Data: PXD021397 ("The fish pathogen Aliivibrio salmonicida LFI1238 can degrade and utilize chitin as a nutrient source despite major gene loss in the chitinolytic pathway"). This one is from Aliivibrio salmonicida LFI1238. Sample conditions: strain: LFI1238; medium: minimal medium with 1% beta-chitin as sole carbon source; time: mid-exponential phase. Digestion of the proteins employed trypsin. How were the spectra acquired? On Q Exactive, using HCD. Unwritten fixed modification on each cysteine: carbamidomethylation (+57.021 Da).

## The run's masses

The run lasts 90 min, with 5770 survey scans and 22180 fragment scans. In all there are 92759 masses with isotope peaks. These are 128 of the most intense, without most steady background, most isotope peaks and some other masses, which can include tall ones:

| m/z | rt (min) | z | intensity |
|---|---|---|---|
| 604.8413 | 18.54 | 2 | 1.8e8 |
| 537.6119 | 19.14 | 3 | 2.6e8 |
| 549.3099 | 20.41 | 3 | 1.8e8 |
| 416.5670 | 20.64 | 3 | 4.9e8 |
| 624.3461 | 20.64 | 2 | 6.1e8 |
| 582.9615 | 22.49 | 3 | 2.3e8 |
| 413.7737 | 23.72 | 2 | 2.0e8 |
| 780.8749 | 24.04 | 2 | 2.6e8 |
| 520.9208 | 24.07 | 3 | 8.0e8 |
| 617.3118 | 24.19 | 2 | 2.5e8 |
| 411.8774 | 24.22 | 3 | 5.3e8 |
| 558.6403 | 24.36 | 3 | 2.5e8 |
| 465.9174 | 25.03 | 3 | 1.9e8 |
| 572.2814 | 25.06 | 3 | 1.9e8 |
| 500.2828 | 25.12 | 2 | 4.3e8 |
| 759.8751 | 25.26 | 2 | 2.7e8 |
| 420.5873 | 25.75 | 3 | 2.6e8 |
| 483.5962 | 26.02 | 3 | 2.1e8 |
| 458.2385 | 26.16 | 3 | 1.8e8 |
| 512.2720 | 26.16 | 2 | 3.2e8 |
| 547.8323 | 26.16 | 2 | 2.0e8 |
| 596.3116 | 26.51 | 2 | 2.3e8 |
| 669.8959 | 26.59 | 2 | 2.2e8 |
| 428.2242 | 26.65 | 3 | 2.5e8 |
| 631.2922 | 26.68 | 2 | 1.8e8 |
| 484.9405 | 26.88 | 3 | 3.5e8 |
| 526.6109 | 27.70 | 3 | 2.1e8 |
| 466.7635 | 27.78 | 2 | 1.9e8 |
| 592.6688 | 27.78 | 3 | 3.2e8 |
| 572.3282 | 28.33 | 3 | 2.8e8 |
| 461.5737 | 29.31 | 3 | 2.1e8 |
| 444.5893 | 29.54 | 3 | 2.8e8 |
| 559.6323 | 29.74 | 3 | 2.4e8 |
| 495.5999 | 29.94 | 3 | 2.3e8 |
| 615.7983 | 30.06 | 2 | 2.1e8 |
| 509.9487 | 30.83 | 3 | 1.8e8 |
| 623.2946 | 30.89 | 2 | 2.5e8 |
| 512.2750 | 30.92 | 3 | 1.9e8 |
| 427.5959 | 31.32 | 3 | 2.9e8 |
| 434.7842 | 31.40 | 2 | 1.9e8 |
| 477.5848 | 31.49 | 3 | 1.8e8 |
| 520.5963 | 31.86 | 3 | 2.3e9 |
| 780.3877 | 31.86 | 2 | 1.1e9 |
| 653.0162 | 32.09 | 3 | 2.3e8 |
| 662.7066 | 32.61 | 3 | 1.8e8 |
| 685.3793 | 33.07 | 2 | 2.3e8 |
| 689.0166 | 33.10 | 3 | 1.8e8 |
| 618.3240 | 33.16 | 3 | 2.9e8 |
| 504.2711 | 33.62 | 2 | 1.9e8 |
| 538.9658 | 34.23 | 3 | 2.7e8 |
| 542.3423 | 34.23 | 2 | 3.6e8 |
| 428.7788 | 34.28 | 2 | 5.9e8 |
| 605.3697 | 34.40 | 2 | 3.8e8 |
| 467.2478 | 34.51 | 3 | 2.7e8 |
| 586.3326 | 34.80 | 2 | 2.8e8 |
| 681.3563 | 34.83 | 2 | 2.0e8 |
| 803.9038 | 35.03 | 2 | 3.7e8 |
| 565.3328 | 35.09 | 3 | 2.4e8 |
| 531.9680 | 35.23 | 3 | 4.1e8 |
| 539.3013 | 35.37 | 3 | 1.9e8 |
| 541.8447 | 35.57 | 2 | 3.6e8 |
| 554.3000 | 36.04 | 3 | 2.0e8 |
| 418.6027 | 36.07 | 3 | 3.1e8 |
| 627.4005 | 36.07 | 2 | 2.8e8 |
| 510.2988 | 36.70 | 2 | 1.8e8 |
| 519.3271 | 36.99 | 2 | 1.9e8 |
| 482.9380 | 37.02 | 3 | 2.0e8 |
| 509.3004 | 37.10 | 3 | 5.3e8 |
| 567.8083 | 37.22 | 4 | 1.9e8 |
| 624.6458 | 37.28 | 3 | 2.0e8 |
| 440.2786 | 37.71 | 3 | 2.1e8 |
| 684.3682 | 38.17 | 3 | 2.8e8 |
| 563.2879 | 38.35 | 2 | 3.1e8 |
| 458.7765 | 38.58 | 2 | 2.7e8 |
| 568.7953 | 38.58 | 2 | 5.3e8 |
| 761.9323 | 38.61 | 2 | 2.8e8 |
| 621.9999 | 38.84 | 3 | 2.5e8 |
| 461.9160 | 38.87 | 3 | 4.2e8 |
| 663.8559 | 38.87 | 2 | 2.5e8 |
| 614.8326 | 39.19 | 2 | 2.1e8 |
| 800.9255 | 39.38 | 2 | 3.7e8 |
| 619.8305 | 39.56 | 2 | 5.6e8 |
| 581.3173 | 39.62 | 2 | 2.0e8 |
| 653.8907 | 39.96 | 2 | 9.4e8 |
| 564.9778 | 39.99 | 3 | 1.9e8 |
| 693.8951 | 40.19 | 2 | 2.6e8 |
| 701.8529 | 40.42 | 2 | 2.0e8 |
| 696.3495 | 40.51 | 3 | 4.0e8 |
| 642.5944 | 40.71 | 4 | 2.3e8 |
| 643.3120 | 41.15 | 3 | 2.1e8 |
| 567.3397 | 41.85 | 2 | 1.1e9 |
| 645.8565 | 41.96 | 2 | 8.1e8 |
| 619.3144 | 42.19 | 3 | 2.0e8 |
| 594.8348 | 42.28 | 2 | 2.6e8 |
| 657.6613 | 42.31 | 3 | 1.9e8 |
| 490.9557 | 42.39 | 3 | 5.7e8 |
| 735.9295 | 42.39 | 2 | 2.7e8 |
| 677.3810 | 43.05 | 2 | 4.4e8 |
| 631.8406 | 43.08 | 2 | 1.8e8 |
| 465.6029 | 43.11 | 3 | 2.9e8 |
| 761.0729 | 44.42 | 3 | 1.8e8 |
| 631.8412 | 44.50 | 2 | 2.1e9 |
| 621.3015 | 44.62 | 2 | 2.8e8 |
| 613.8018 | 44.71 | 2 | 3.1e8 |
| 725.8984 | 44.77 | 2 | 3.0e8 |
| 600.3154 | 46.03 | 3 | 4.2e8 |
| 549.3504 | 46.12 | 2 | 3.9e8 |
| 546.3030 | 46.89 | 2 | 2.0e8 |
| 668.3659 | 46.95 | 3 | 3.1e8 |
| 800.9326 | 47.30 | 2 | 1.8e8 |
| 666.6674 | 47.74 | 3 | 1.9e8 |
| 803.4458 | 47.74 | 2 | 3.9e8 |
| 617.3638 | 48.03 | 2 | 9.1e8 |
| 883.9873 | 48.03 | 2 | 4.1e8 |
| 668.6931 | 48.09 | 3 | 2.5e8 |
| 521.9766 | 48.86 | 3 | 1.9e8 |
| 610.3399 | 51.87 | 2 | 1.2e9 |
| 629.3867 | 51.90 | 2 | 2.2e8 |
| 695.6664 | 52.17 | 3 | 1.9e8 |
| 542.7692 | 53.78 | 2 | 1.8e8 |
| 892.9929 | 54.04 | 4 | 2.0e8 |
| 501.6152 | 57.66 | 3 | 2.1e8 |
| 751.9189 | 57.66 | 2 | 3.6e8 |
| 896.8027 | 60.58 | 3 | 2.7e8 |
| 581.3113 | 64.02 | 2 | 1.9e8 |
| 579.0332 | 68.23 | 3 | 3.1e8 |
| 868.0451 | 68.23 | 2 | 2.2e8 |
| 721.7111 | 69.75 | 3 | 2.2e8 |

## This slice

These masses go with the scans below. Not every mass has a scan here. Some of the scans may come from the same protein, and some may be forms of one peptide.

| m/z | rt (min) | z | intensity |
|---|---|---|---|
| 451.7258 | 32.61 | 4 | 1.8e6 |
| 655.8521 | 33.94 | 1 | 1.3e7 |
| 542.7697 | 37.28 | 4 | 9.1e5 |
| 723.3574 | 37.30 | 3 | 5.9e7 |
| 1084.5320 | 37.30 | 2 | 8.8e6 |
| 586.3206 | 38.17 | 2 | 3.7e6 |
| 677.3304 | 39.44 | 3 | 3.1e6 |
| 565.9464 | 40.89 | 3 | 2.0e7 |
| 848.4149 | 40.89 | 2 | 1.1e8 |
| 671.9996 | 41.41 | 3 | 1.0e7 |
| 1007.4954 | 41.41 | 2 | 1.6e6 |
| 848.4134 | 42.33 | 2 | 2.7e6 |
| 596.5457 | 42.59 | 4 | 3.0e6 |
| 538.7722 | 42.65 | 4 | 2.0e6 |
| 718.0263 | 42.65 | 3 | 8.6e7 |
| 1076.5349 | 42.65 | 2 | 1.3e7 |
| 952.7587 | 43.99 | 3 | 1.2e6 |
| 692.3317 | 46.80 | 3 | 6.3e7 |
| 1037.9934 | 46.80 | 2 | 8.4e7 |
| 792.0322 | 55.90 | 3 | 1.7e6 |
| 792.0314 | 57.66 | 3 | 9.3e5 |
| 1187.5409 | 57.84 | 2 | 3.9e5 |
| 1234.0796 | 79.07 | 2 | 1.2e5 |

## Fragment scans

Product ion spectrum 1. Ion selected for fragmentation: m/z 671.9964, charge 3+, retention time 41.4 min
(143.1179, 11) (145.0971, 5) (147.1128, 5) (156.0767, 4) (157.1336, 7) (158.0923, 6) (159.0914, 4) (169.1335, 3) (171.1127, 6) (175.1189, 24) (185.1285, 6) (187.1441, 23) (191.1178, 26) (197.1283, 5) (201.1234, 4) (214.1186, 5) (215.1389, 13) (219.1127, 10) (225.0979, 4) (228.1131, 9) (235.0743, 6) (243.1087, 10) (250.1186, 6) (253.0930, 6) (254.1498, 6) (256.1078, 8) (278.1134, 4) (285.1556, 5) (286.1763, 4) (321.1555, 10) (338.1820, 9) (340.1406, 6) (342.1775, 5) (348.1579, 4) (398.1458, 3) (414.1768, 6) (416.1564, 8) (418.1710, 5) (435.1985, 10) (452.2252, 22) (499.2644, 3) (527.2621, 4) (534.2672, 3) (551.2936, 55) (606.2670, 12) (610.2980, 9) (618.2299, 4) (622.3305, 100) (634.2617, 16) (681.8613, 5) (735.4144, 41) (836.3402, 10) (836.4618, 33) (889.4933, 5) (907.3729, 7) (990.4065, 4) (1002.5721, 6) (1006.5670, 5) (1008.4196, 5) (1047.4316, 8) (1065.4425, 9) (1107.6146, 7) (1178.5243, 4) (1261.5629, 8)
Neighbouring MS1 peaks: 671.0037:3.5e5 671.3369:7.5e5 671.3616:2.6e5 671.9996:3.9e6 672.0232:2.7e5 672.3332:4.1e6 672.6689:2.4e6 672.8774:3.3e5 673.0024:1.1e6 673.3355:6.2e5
Ranked matches:
  AFYDHW[+15.9949]ATGLTLAVNYR [90%]
Identified fragments:
143.1179  internal GL-CO
157.1336  internal LA-CO
158.0923  y1-NH3
159.0914  Imm-W
171.1127  internal GL
175.1189  y1
185.1285  internal LA
187.1441  internal LT-CO
191.1178  a2
197.1283  internal LT-H2O
214.1186  internal VN
215.1389  internal LT
219.1127  b2
225.0979  internal DH-CO
250.1186  internal NY-CO
253.0930  internal DH
278.1134  internal NY
285.1556  internal AVN
286.1763  internal TLA
321.1555  y2-NH3
338.1820  y2
340.1406  internal HW[+15.9949]
416.1564  internal YDH
435.1985  y3-NH3
452.2252  y3
534.2672  y4-NH3
551.2936  y4
606.2670  a5
618.2299  internal YDHW[+15.9949]
622.3305  y5
634.2617  b5
681.8613  y12-H2O++
735.4144  y6
836.3402  b6
836.4618  y7
907.3729  b7
990.4065  b8-H2O
1006.5670  y9
1008.4196  b8
1047.4316  b9-H2O
1065.4425  b9
1107.6146  y10
1178.5243  b10
1261.5629  b11-H2O

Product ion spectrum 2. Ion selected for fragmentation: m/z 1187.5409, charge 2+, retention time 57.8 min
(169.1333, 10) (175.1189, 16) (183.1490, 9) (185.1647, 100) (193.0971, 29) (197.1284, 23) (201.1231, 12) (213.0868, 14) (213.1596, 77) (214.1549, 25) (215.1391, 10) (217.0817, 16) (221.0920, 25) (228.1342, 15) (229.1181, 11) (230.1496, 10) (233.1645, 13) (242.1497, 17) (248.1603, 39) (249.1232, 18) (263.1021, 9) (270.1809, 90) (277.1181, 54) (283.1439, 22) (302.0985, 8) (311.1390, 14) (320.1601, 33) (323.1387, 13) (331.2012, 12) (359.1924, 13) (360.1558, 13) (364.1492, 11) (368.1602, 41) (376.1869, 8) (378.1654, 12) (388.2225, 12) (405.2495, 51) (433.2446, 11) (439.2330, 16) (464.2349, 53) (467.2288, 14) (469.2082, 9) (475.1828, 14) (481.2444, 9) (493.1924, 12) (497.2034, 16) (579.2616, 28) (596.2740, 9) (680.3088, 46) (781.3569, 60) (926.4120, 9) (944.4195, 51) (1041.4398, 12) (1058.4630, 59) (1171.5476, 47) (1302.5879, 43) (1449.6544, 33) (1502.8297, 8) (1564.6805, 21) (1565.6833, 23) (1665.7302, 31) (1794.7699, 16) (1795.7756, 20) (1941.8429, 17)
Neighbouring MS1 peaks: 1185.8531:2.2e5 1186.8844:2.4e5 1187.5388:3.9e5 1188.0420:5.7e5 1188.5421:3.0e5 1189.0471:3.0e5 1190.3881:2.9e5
Ranked matches:
  IVGYFETDFMLNYTTDSETK [99%]
Identified fragments:
185.1647  a2
193.0971  internal GY-CO
213.1596  b2
217.0817  internal TD
221.0920  internal GY
228.1342  internal LN
230.1496  y2-H2O
248.1603  y2
249.1232  internal FE-CO
263.1021  internal DF
270.1809  b3
277.1181  internal FE
283.1439  internal YF-CO
311.1390  internal YF
320.1601  internal VGY
359.1924  y3-H2O
360.1558  internal FET-H2O
364.1492  internal TDF
368.1602  internal GYF
378.1654  internal FET
405.2495  a4
433.2446  b4
464.2349  y4
467.2288  internal VGYF
493.1924  internal FETD
497.2034  internal GYFE
579.2616  y5
680.3088  y6
781.3569  y7
926.4120  y8-H2O
944.4195  y8
1041.4398  y9-NH3
1058.4630  y9
1171.5476  y10
1302.5879  y11
1449.6544  y12
1564.6805  y13
1565.6833  y13 13C
1665.7302  y14
1794.7699  y15
1795.7756  y15 13C
1941.8429  y16

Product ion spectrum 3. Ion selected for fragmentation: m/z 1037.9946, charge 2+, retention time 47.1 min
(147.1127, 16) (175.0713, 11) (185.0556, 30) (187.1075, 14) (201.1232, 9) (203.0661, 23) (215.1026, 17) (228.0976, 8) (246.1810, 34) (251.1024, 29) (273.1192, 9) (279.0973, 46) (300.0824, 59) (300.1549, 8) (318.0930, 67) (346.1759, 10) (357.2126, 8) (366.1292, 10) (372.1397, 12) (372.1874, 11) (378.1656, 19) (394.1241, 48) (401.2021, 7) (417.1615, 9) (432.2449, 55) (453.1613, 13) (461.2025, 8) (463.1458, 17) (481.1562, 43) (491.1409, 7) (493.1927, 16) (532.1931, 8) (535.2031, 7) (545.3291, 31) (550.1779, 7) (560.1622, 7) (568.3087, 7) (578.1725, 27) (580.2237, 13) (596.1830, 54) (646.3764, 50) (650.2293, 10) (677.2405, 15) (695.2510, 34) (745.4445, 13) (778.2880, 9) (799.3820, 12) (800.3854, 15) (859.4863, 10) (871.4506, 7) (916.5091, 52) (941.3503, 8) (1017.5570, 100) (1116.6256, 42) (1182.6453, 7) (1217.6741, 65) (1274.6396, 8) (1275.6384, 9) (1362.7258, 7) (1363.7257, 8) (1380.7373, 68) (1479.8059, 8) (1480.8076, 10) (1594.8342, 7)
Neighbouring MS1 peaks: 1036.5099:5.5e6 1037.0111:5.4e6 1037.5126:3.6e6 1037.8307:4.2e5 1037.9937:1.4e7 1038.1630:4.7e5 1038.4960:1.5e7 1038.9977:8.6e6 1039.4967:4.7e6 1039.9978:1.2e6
Ranked matches:
  DSDYDVYTVTGNVTLGEVK [99%]
Identified fragments:
147.1127  y1
175.0713  a2
185.0556  b2-H2O
187.1075  internal DV-CO
201.1232  internal TV
203.0661  b2
215.1026  internal DV
246.1810  y2
251.1024  internal DY-CO
273.1192  internal TGN
279.0973  internal DY
300.0824  b3-H2O
300.1549  internal LGE
318.0930  b3
357.2126  y3-H2O
366.1292  internal SDY
372.1874  internal VTGN
378.1656  internal YDV
394.1241  internal DYD
401.2021  internal TLGE
432.2449  y4
453.1613  a4
463.1458  b4-H2O
481.1562  b4
493.1927  internal DYDV
545.3291  y5
578.1725  b5-H2O
596.1830  b5
646.3764  y6
677.2405  b6-H2O
695.2510  b6
745.4445  y7
859.4863  y8
916.5091  y9
941.3503  b8-H2O
1017.5570  y10
1116.6256  y11
1217.6741  y12
1362.7258  y13-H2O
1363.7257  y13-H2O 13C
1380.7373  y13
1479.8059  y14
1480.8076  y14 13C
1594.8342  y15

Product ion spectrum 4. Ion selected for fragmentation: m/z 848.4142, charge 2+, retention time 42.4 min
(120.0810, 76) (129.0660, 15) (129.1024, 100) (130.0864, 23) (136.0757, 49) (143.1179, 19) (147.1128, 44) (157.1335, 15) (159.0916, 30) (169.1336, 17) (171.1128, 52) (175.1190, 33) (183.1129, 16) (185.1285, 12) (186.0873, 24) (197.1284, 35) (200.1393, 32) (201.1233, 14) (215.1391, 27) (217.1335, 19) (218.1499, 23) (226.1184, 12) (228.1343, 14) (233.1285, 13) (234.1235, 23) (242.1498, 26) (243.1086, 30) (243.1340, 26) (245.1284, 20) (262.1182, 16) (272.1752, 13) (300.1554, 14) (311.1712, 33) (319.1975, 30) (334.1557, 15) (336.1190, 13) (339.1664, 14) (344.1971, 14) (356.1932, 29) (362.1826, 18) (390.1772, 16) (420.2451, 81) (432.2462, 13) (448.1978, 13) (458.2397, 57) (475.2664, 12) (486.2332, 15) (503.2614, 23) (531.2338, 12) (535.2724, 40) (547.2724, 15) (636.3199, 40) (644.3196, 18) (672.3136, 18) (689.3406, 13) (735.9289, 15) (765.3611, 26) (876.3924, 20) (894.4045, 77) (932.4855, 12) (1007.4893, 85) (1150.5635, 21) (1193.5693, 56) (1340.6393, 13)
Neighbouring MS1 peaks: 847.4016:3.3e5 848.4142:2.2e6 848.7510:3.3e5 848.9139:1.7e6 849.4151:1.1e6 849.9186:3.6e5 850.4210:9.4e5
Ranked matches:
  LGANFWIEETDTTAK [99%]
Identified fragments:
120.0810  Imm-F
129.0660  internal GA
129.1024  y1-H2O
130.0864  y1-NH3
143.1179  a2
147.1128  y1
159.0916  Imm-W
171.1128  b2
186.0873  internal AN
200.1393  y2-H2O
201.1233  y2-NH3
215.1391  internal IE-CO
218.1499  y2
234.1235  internal NF-CO
242.1498  b3
243.1086  internal GAN
243.1340  internal IE
262.1182  internal NF
319.1975  y3
334.1557  internal FW
339.1664  b4-NH3
356.1932  b4
390.1772  internal GANF
420.2451  y4
448.1978  internal NFW
475.2664  a5
486.2332  b5-NH3
503.2614  b5
535.2724  y5
636.3199  y6
672.3136  b6-NH3
689.3406  b6
765.3611  y7
876.3924  y8-H2O
894.4045  y8
1007.4893  y9
1193.5693  y10
1340.6393  y11

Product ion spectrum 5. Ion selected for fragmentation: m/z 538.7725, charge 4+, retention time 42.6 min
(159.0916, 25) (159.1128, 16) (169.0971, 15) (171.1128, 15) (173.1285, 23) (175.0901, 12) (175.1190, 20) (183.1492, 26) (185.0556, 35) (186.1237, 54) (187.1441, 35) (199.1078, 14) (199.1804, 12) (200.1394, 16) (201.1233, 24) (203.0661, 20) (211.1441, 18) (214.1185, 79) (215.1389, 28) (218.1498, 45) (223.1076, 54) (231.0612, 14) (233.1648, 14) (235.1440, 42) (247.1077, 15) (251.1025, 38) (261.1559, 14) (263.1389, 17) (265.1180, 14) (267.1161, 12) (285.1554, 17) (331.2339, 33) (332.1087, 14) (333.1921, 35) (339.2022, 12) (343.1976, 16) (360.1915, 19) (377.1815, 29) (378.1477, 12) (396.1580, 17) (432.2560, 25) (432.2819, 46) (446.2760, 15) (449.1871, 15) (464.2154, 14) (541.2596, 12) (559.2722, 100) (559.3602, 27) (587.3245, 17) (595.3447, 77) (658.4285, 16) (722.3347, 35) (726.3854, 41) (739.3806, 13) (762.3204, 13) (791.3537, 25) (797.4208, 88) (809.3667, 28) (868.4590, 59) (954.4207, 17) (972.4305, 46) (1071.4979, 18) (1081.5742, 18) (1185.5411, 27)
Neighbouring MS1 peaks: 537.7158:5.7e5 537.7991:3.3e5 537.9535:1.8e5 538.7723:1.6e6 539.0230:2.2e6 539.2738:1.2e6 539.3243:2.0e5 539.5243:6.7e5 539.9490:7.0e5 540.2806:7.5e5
Ranked matches:
  KVDTDYSYVNVAAMYTLAK [99%]
Identified fragments:
171.1128  internal VA
186.1237  internal VN-CO
187.1441  internal TL-CO
200.1394  y2-H2O
201.1233  y2-NH3
211.1441  b2-NH3
214.1185  internal VN
215.1389  internal TL
218.1498  y2
223.1076  internal YS-CO
235.1440  internal YV-CO
247.1077  internal YT-H2O
251.1025  internal YS
263.1389  internal YV
265.1180  internal YT
285.1554  internal NVA
331.2339  y3
332.1087  internal DTD
343.1976  b3
377.1815  internal YVN
378.1477  internal MYT-H2O
396.1580  internal MYT
432.2819  y4
464.2154  internal SYVN
541.2596  b5-H2O
559.2722  b5
595.3447  y5
722.3347  b6
726.3854  y6
791.3537  b7-H2O
797.4208  y7
809.3667  b7
868.4590  y8
954.4207  b8-H2O
972.4305  b8
1071.4979  b9
1081.5742  y10
1185.5411  b10

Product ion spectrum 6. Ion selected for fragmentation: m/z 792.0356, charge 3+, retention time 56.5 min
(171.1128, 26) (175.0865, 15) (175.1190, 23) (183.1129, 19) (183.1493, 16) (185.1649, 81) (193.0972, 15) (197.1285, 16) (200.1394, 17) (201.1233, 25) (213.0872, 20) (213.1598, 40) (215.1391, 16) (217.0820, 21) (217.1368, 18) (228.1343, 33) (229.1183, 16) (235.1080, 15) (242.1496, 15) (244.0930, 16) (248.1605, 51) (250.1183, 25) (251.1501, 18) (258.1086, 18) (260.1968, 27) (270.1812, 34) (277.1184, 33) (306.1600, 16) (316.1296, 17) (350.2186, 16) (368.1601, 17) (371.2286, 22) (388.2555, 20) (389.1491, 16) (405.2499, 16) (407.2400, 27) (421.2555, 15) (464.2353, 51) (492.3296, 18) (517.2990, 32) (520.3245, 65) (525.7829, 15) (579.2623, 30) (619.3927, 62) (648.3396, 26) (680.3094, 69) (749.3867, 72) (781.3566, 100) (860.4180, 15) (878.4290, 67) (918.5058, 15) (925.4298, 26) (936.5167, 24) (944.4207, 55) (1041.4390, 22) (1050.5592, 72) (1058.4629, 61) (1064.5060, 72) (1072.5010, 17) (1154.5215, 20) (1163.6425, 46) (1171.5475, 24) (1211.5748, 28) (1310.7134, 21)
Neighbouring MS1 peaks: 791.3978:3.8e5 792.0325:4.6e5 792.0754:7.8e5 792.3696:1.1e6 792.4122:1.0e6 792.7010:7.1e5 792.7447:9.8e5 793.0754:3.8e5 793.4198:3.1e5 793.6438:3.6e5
The same neutral mass as scan 2, at another charge. Shared peaks include that scan's y2, y4, y5, y6, y7, y8, y9 and y10.
Ranked matches:
  IVGYFETDFMLNYTTDSETK [99%]
Identified fragments:
185.1649  a2
213.1598  b2
248.1605  y2
270.1812  b3
368.1601  internal GYF
464.2353  y4
579.2623  y5
680.3094  y6
781.3566  y7
925.4298  b8
944.4207  y8
1041.4390  y9-NH3
1058.4629  y9
1072.5010  b9
1154.5215  y10-NH3
1171.5475  y10
Looks chimeric with: VAVHLVSTENLFWETMEQLK, 3+, precursor 792.08. Ions: b2 171.1128, y2 260.1968, y3 388.2555, b4 407.2400, y4 517.2990, b5 520.3245, b6 619.3927, y5 648.3396, y6 749.3867, y7 878.4290, b9 936.5167, b10 1050.5592, y8 1064.5060, b11 1163.6425, y9 1211.5748, b12 1310.7134

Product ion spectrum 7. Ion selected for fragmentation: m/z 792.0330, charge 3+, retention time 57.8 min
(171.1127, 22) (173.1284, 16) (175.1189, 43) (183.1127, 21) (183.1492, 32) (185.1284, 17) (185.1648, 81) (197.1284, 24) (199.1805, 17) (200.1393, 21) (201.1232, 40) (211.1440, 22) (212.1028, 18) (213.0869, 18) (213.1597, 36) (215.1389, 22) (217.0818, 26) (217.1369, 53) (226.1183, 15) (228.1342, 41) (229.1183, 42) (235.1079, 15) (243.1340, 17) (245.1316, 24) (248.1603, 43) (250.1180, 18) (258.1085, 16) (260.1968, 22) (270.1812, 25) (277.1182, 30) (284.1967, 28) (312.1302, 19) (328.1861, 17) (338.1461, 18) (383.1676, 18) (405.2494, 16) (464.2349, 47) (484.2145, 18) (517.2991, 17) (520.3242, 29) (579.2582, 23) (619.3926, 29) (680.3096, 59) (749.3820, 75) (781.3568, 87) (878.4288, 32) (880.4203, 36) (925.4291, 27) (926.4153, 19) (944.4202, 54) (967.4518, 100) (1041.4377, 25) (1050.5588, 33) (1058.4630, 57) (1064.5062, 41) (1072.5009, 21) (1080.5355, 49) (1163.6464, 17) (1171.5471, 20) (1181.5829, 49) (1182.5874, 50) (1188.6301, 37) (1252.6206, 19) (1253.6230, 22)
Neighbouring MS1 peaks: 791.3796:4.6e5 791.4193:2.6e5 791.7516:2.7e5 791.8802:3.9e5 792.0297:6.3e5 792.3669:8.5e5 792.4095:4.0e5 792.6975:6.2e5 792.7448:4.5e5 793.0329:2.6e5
The same precursor as scan 6. Shared peaks include scan 6's y2, y4, y5, y6, y7, y8, y9 and y10.
Ranked matches:
  IVGYFETDFMLNYTTDSETK [99%]
Identified fragments:
185.1648  a2
213.1597  b2
248.1603  y2
270.1812  b3
464.2349  y4
579.2582  y5
680.3096  y6
781.3568  y7
925.4291  b8
926.4153  y8-H2O
944.4202  y8
1041.4377  y9-NH3
1058.4630  y9
1072.5009  b9
1171.5471  y10

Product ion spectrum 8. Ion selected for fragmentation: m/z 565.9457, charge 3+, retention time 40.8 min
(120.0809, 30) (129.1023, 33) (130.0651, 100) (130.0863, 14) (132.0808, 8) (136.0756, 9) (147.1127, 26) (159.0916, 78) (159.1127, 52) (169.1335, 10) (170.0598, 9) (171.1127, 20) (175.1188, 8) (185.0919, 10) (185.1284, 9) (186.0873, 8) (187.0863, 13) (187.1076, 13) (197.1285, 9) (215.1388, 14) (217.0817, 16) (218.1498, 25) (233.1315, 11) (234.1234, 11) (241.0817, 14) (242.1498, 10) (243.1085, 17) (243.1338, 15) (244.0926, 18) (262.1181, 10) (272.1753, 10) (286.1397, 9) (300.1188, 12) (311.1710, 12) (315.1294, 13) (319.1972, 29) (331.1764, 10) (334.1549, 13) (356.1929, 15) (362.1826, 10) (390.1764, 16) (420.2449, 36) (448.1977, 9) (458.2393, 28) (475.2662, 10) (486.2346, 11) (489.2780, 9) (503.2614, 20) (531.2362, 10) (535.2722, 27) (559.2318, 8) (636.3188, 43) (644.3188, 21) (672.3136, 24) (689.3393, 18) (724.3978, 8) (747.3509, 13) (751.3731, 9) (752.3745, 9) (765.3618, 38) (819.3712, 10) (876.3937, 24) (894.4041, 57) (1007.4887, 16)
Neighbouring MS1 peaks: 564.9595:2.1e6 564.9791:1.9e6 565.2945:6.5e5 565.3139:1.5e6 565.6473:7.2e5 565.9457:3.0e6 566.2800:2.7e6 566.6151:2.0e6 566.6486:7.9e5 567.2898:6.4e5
The same neutral mass as scan 4, at another charge, but 2 min earlier. The peaks in common include scan 4's y2, y3, y4, y5, y6, y7, y8 and y9.
Ranked matches:
  LGANFWIEETDTTAK [99%]
Identified fragments:
120.0809  Imm-F
129.1023  y1-H2O
130.0863  y1-NH3
147.1127  y1
159.0916  Imm-W
171.1127  b2
186.0873  internal AN
215.1388  internal IE-CO
217.0817  internal TD
218.1498  y2
234.1234  internal NF-CO
242.1498  b3
243.1085  internal GAN
243.1338  internal IE
262.1181  internal NF
319.1972  y3
334.1549  internal FW
356.1929  b4
390.1764  internal GANF
420.2449  y4
448.1977  internal NFW
475.2662  a5
486.2346  b5-NH3
503.2614  b5
535.2722  y5
636.3188  y6
672.3136  b6-NH3
689.3393  b6
747.3509  y7-H2O
765.3618  y7
876.3937  y8-H2O
894.4041  y8
1007.4887  y9

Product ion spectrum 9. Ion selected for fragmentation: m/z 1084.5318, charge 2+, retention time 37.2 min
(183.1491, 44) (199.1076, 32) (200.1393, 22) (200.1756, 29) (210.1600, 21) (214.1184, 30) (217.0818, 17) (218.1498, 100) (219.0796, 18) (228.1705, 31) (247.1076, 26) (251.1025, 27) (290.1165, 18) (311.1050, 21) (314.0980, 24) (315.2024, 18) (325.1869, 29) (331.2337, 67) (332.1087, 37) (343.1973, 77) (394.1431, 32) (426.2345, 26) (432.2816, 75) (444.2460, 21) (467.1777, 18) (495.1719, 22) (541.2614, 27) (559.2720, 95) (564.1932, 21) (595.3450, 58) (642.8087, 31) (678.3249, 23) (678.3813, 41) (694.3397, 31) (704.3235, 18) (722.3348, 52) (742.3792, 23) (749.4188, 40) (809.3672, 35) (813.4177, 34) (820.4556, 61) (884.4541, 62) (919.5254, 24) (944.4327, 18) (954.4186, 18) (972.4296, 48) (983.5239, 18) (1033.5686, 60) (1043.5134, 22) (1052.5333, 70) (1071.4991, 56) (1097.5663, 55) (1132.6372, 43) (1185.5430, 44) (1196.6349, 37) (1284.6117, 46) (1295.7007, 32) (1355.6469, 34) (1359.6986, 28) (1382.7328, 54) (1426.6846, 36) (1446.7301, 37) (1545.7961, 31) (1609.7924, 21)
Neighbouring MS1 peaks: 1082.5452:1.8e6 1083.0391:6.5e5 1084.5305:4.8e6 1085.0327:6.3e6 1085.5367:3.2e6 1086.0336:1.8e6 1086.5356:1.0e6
Compared with scan 5, this peptide measures about 15.99 Da heavier. Recurring here: that scan's b7, b8, b9, b10, y2, y3, y4 and y5. Moved by the same mass: scan 5's y6 to 742.3792, y7 to 813.4177, y8 to 884.4541, y10 to 1097.5663.
Ranked matches:
  KVDTDYSYVNVAAM[+15.9949]YTLAK [99%]
Identified fragments:
200.1393  y2-H2O
200.1756  a2
210.1600  b2-H2O
214.1184  internal VN
217.0818  internal DT
218.1498  y2
219.0796  internal AM[+15.9949]
228.1705  b2
251.1025  internal YS
290.1165  internal AAM[+15.9949]
311.1050  internal M[+15.9949]Y
314.0980  internal DTD-H2O
315.2024  a3
325.1869  b3-H2O
331.2337  y3
332.1087  internal DTD
343.1973  b3
426.2345  b4-H2O
432.2816  y4
444.2460  b4
467.1777  internal TDYS
495.1719  internal DTDY
541.2614  b5-H2O
559.2720  b5
595.3450  y5
642.8087  b11++
678.3249  b12++
678.3813  y6-CH4SO
694.3397  a6
704.3235  b6-H2O
722.3348  b6
742.3792  y6
749.4188  y7-CH4SO
809.3672  b7
813.4177  y7
820.4556  y8-CH4SO
884.4541  y8
919.5254  y9-CH4SO
944.4327  a8
954.4186  b8-H2O
972.4296  b8
983.5239  y9
1033.5686  y10-CH4SO
1052.5333  prec-CH4SO++
1071.4991  b9
1097.5663  y10
1132.6372  y11-CH4SO
1185.5430  b10
1196.6349  y11
1284.6117  b11
1295.7007  y12-CH4SO
1355.6469  b12
1359.6986  y12
1382.7328  y13-CH4SO
1426.6846  b13
1446.7301  y13
1545.7961  y14-CH4SO
1609.7924  y14

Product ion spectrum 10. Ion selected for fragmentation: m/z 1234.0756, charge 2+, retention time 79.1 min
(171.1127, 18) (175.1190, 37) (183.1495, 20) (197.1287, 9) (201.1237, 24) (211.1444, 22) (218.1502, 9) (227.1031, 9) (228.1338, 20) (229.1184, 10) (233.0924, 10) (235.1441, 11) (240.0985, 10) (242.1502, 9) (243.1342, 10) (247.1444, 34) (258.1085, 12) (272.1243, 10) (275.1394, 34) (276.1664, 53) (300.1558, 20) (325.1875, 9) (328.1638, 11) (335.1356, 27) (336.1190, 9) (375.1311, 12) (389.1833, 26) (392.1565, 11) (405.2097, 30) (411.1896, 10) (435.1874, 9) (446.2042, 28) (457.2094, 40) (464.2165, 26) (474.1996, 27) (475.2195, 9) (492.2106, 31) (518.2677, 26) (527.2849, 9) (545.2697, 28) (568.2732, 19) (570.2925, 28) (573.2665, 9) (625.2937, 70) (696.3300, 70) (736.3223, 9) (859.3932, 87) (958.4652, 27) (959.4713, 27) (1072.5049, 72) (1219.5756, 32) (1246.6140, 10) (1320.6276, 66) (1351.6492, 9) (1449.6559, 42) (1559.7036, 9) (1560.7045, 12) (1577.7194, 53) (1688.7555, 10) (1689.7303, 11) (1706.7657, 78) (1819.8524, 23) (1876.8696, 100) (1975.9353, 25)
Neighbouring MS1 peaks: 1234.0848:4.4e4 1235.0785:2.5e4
Ranked matches:
  GVN[+0.9840]GYVGIEQETFNVYAGYETR [95%]
Identified fragments:
171.1127  internal GI
175.1190  y1
240.0985  internal EQ-H2O
243.1342  internal IE
258.1085  internal EQ
272.1243  b3
276.1664  y2
300.1558  internal GIE
336.1190  internal N[+0.9840]GY
405.2097  y3
435.1874  internal VN[+0.9840]GY
464.2165  a5
474.1996  b5-H2O
492.2106  b5
568.2732  y4
573.2665  b6-H2O
625.2937  y5
696.3300  y6
859.3932  y7
958.4652  y8
959.4713  y8 13C
1072.5049  y9
1219.5756  y10
1320.6276  y11
1449.6559  y12
1559.7036  y13-H2O
1560.7045  y13-NH3
1577.7194  y13
1688.7555  y14-H2O
1689.7303  y14-NH3
1706.7657  y14
1819.8524  y15
1876.8696  y16
1975.9353  y17

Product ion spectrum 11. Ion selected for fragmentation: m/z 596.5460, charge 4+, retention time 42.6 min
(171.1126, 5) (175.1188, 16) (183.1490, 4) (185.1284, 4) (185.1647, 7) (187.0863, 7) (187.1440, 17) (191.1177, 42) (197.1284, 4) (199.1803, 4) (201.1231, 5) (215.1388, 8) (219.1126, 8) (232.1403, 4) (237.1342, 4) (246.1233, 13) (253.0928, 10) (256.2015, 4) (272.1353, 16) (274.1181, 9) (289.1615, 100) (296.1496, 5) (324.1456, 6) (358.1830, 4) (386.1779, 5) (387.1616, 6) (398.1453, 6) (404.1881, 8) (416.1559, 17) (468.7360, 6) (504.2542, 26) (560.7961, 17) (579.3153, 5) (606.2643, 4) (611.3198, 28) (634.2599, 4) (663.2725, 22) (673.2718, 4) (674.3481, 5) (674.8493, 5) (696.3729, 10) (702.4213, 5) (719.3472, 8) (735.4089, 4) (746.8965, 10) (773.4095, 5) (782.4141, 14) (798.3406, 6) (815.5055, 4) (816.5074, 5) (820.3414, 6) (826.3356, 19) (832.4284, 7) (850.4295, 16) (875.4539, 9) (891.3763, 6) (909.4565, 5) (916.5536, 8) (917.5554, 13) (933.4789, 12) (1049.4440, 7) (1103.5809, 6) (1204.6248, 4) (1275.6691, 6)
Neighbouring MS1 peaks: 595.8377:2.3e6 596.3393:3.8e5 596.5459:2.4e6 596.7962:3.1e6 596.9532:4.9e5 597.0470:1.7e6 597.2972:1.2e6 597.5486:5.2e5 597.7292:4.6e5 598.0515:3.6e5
Relative to scan 1, the neutral mass is about 369.19 Da heavier. The peaks in common include that scan's b2, b5 and y1.
Ranked matches:
  AFYDHWATGLTLAVNYRN[+0.9840]NR [98%]
Identified fragments:
171.1126  internal GL
175.1188  y1
185.1284  internal LA
187.1440  internal LT-CO
191.1177  a2
197.1284  internal LT-H2O
215.1388  internal LT
219.1126  b2
253.0928  internal DH
272.1353  y2-NH3
289.1615  y2
296.1496  internal HW-CO
324.1456  internal HW
386.1779  y3-H2O
387.1616  y3-NH3
404.1881  y3
416.1559  internal YDH
468.7360  y7++
504.2542  y8++
560.7961  y9++
606.2643  a5
611.3198  y10++
634.2599  b5
696.3729  y12++
746.8965  y13++
773.4095  y14-H2O++
782.4141  y14++
820.3414  b6
875.4539  y15++
891.3763  b7
1049.4440  b9

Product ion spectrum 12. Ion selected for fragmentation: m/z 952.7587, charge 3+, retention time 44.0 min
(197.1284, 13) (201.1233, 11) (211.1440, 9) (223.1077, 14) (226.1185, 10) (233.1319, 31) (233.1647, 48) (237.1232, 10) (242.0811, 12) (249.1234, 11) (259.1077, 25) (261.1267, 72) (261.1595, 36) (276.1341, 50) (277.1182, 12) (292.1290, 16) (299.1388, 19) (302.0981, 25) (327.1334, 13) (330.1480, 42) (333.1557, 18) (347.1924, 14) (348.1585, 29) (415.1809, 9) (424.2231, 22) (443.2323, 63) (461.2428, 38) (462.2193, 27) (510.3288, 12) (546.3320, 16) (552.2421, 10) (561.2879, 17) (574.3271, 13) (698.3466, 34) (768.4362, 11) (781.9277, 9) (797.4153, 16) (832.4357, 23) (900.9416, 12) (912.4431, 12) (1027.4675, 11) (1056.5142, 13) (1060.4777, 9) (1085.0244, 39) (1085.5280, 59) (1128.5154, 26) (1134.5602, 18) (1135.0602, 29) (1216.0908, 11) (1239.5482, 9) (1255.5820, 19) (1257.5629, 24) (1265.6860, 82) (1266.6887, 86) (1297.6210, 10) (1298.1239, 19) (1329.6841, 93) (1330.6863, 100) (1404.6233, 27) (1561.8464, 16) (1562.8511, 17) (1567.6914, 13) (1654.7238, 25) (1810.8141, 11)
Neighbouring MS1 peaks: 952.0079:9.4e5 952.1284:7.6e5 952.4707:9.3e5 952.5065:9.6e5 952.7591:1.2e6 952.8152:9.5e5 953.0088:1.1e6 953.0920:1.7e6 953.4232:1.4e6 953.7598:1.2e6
Ranked matches:
  FQGSTSGFAYGVSYFETDDVHVDAEK [99%]
Identified fragments:
259.1077  b2-NH3
276.1341  b2
292.1290  internal SGF
333.1557  b3
347.1924  y3
415.1809  internal VDAE
462.2193  y4
561.2879  y5
698.3466  y6
797.4153  y7
912.4431  y8
1027.4675  y9
1128.5154  y10
1239.5482  y11-H2O
1257.5629  y11
1404.6233  y12
1567.6914  y13
1654.7238  y14
1810.8141  y16
Looks chimeric with: M[+15.9949]LSLIPTAEVPVTNM[+15.9949]VR, 2+, precursor 952.01. Ions: b2 261.1267, b3 348.1585, b4 461.2428, b5 574.3271, y7 832.4357, y12 1329.6841

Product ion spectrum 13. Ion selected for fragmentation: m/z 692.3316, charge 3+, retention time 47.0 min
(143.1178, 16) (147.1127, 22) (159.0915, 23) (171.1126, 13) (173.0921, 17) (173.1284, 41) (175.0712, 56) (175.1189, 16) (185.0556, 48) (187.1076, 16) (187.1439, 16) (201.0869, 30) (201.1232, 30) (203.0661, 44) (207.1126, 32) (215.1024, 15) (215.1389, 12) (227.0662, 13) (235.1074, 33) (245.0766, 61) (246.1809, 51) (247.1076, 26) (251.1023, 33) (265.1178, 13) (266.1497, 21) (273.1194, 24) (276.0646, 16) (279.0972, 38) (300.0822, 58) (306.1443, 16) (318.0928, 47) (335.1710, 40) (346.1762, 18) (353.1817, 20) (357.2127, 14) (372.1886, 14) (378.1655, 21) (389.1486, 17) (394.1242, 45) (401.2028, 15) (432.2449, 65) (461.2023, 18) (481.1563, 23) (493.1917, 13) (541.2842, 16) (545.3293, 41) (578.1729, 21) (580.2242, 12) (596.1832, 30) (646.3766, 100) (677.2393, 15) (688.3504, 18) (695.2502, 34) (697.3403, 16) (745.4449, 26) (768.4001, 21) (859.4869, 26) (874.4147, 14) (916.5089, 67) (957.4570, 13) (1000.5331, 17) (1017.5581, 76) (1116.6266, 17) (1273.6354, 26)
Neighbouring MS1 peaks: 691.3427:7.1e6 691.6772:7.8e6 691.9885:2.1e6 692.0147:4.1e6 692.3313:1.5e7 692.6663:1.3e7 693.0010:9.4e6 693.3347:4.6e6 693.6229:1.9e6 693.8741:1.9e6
Same neutral mass as scan 3, at another charge and at about the same time. Shared peaks include scan 3's y4, y5, y6, y7, y8, y9, y10 and y11.
Ranked matches:
  DSDYDVYTVTGNVTLGEVK [99%]
Identified fragments:
143.1178  internal LG-CO
147.1127  y1
171.1126  internal LG
173.1284  internal TV-CO
175.0712  a2
185.0556  b2-H2O
187.1076  internal DV-CO
187.1439  internal TL-CO
201.1232  internal TV
203.0661  b2
215.1024  internal DV
215.1389  internal TL
246.1809  y2
247.1076  internal YT-H2O
251.1023  internal DY-CO
265.1178  internal YT
273.1194  internal TGN
279.0972  internal DY
300.0822  b3-H2O
318.0928  b3
357.2127  y3-H2O
372.1886  internal VTGN
378.1655  internal YDV
394.1242  internal DYD
401.2028  internal TLGE
432.2449  y4
481.1563  b4
493.1917  internal DYDV
545.3293  y5
578.1729  b5-H2O
596.1832  b5
646.3766  y6
677.2393  b6-H2O
695.2502  b6
745.4449  y7
859.4869  y8
916.5089  y9
1000.5331  y10-NH3
1017.5581  y10
1116.6266  y11

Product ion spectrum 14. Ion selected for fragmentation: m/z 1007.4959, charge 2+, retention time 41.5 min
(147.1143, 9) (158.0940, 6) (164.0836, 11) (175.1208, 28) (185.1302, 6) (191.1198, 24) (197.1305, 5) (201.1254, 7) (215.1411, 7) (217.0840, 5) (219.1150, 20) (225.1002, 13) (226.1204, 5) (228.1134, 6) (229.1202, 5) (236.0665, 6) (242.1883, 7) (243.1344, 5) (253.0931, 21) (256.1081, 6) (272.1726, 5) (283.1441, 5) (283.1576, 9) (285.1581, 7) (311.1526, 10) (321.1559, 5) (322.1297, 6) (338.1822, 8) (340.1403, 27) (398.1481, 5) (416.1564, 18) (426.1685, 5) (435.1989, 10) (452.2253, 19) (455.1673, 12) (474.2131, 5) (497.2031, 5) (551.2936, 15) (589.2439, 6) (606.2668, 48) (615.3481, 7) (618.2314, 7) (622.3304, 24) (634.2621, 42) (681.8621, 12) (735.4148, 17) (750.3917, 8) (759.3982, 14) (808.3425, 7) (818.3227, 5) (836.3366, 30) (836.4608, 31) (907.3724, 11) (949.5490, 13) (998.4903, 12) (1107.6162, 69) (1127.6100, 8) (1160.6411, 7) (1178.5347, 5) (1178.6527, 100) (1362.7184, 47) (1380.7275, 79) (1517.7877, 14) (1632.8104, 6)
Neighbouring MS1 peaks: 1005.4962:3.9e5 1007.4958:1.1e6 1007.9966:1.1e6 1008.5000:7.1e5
The same neutral mass as scan 1, in a different charge state and at about the same time. Recurring here: scan 1's y1, y2, y3, y4, y5, y6, y7 and y10.
Ranked matches:
  AFYDHW[+15.9949]ATGLTLAVNYR [90%]
Identified fragments:
158.0940  y1-NH3
175.1208  y1
185.1302  internal LA
191.1198  a2
197.1305  internal LT-H2O
215.1411  internal LT
219.1150  b2
225.1002  internal DH-CO
253.0931  internal DH
285.1581  internal AVN
321.1559  y2-NH3
338.1822  y2
340.1403  internal HW[+15.9949]
416.1564  internal YDH
426.1685  internal FYD
435.1989  y3-NH3
452.2253  y3
455.1673  internal DHW[+15.9949]
497.2031  b4
551.2936  y4
606.2668  a5
618.2314  internal YDHW[+15.9949]
622.3304  y5
634.2621  b5
681.8621  y12-H2O++
735.4148  y6
750.3917  y13-H2O++
759.3982  y13++
808.3425  a6
818.3227  b6-H2O
836.3366  b6
836.4608  y7
907.3724  b7
949.5490  y8
998.4903  prec-H2O++
1107.6162  y10
1160.6411  y11-H2O
1178.5347  b10
1178.6527  y11
1362.7184  y12-H2O
1380.7275  y12
1517.7877  y13
1632.8104  y14

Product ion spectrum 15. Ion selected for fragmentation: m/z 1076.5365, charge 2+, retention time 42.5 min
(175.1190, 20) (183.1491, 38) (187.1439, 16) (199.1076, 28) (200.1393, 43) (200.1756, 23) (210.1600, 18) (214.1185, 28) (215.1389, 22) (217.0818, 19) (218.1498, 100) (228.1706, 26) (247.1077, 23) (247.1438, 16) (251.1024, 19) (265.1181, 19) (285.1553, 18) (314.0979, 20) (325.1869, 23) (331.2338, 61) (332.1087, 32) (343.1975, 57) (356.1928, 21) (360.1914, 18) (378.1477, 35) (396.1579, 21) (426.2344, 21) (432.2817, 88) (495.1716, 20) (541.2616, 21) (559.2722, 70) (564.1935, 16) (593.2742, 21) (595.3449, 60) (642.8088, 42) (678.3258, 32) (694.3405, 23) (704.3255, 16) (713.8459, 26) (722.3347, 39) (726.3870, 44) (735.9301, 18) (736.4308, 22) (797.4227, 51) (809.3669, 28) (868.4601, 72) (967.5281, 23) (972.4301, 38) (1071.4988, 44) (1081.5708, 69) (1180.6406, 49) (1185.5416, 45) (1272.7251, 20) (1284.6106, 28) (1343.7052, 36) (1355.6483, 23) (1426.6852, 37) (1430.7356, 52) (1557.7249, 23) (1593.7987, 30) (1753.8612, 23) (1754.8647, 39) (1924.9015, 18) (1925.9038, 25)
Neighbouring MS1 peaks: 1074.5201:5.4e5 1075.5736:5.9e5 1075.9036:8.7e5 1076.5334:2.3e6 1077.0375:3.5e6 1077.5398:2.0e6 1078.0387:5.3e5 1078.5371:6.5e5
The same neutral mass as scan 5, in a different charge state and at about the same time. Shared peaks include scan 5's y2, y3, y4, y5, y6, y7, y8 and y10.
Ranked matches:
  KVDTDYSYVNVAAMYTLAK [99%]
Identified fragments:
187.1439  internal TL-CO
200.1393  y2-H2O
200.1756  a2
210.1600  b2-H2O
214.1185  internal VN
215.1389  internal TL
217.0818  internal DT
218.1498  y2
228.1706  b2
247.1077  internal YT-H2O
251.1024  internal YS
265.1181  internal YT
285.1553  internal NVA
314.0979  internal DTD-H2O
325.1869  b3-H2O
331.2338  y3
332.1087  internal DTD
343.1975  b3
356.1928  internal NVAA
378.1477  internal MYT-H2O
396.1579  internal MYT
426.2344  b4-H2O
432.2817  y4
495.1716  internal DTDY
541.2616  b5-H2O
559.2722  b5
593.2742  b10++
595.3449  y5
642.8088  b11++
678.3258  b12++
694.3405  a6
704.3255  b6-H2O
713.8459  b13++
722.3347  b6
726.3870  y6
797.4227  y7
809.3669  b7
868.4601  y8
967.5281  y9
972.4301  b8
1071.4988  b9
1081.5708  y10
1180.6406  y11
1185.5416  b10
1284.6106  b11
1343.7052  y12
1355.6483  b12
1426.6852  b13
1430.7356  y13
1557.7249  b14
1593.7987  y14
1924.9015  y17
1925.9038  y17 13C

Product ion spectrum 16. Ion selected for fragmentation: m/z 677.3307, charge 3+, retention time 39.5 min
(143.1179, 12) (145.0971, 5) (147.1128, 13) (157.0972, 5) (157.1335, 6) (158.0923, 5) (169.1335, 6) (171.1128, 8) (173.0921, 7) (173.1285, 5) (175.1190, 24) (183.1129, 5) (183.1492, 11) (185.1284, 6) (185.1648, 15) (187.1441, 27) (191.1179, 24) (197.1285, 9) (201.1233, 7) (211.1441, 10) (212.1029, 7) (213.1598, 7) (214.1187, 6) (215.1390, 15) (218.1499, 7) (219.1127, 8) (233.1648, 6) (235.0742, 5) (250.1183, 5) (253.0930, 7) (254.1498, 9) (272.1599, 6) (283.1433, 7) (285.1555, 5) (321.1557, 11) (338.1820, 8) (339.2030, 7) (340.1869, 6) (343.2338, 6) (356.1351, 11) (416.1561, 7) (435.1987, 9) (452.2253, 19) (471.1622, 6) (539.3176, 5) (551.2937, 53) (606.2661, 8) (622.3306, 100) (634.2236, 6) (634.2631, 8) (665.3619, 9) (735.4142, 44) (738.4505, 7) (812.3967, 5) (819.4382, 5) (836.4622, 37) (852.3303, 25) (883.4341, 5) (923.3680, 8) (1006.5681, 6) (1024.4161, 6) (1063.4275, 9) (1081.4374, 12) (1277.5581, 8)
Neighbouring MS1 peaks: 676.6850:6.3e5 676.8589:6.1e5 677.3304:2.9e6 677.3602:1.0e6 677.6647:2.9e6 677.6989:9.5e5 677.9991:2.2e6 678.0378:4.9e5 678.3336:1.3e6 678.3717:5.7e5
Compared with scan 14, this peptide measures about 15.99 Da heavier. The peaks in common include scan 14's b5, y1, y2, y3, y4, y5, y6 and y7. Moved by the same mass: that scan's b6 to 852.3303, b7 to 923.3680.
Ranked matches:
  AFYDHW[+31.9898]ATGLTLAVNYR [90%]
Identified fragments:
143.1179  internal GL-CO
145.0971  internal AT-CO
157.1335  internal LA-CO
158.0923  y1-NH3
171.1128  internal GL
173.0921  internal AT
175.1190  y1
185.1284  internal LA
187.1441  internal LT-CO
191.1179  a2
197.1285  internal LT-H2O
214.1187  internal VN
215.1390  internal LT
219.1127  b2
253.0930  internal DH
254.1498  internal TGL-H2O
272.1599  internal TGL
285.1555  internal AVN
321.1557  y2-NH3
338.1820  y2
356.1351  internal HW[+31.9898]
416.1561  internal YDH
435.1987  y3-NH3
452.2253  y3
471.1622  internal DHW[+31.9898]
551.2937  y4
606.2661  a5
622.3306  y5
634.2236  internal YDHW[+31.9898]
634.2631  b5
735.4142  y6
819.4382  y7-NH3
836.4622  y7
852.3303  b6
923.3680  b7
1006.5681  y9
1024.4161  b8
1063.4275  b9-H2O
1081.4374  b9
1277.5581  b11-H2O

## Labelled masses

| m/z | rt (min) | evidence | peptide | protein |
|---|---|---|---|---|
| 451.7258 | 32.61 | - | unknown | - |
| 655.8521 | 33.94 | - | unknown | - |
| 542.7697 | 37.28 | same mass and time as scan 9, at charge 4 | KVDTDYSYVNVAAM[+15.9949]YTLAK | Outer membrane protein (B6EJ86) |
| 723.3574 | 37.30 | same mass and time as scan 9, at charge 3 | KVDTDYSYVNVAAM[+15.9949]YTLAK | Outer membrane protein (B6EJ86) |
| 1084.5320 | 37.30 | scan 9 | KVDTDYSYVNVAAM[+15.9949]YTLAK | Outer membrane protein (B6EJ86) |
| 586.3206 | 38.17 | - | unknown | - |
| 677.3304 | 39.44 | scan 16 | AFYDHW[+31.9898]ATGLTLAVNYR | Outer membrane protein (B6EJ86) |
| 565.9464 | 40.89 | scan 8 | LGANFWIEETDTTAK | Outer membrane protein (B6EJ86) |
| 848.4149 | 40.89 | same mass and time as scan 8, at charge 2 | LGANFWIEETDTTAK | Outer membrane protein (B6EJ86) |
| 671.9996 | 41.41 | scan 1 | AFYDHW[+15.9949]ATGLTLAVNYR | Outer membrane protein (B6EJ86) |
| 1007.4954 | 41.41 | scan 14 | AFYDHW[+15.9949]ATGLTLAVNYR | Outer membrane protein (B6EJ86) |
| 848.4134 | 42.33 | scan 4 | LGANFWIEETDTTAK | Outer membrane protein (B6EJ86) |
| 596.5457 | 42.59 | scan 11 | AFYDHWATGLTLAVNYRN[+0.9840]NR | Outer membrane protein (B6EJ86) |
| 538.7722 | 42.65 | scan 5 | KVDTDYSYVNVAAMYTLAK | Outer membrane protein (B6EJ86) |
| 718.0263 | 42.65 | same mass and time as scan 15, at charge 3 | KVDTDYSYVNVAAMYTLAK | Outer membrane protein (B6EJ86) |
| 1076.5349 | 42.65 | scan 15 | KVDTDYSYVNVAAMYTLAK | Outer membrane protein (B6EJ86) |
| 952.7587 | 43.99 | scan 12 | FQGSTSGFAYGVSYFETDDVHVDAEK | Outer membrane protein (B6EJ86) |
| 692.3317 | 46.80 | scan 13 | DSDYDVYTVTGNVTLGEVK | Outer membrane protein (B6EJ86) |
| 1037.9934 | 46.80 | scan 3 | DSDYDVYTVTGNVTLGEVK | Outer membrane protein (B6EJ86) |
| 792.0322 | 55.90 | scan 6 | IVGYFETDFMLNYTTDSETK | Outer membrane protein (B6EJ86) |
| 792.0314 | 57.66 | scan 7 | IVGYFETDFMLNYTTDSETK | Outer membrane protein (B6EJ86) |
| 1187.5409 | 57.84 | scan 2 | IVGYFETDFMLNYTTDSETK | Outer membrane protein (B6EJ86) |
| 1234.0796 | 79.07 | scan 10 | GVN[+0.9840]GYVGIEQETFNVYAGYETR | Outer membrane protein (B6EJ86) |

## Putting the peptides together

- Scans 1, 2, 3, 4, 5, 6, 7, 8, 9, 10, 11, 12, 13, 14, 15 and 16: 8 peptides of Outer membrane protein (VSAL_I1132, B6EJ86). These scans cover residues 61-100, 168-249 and 283-301 of its 332 residues.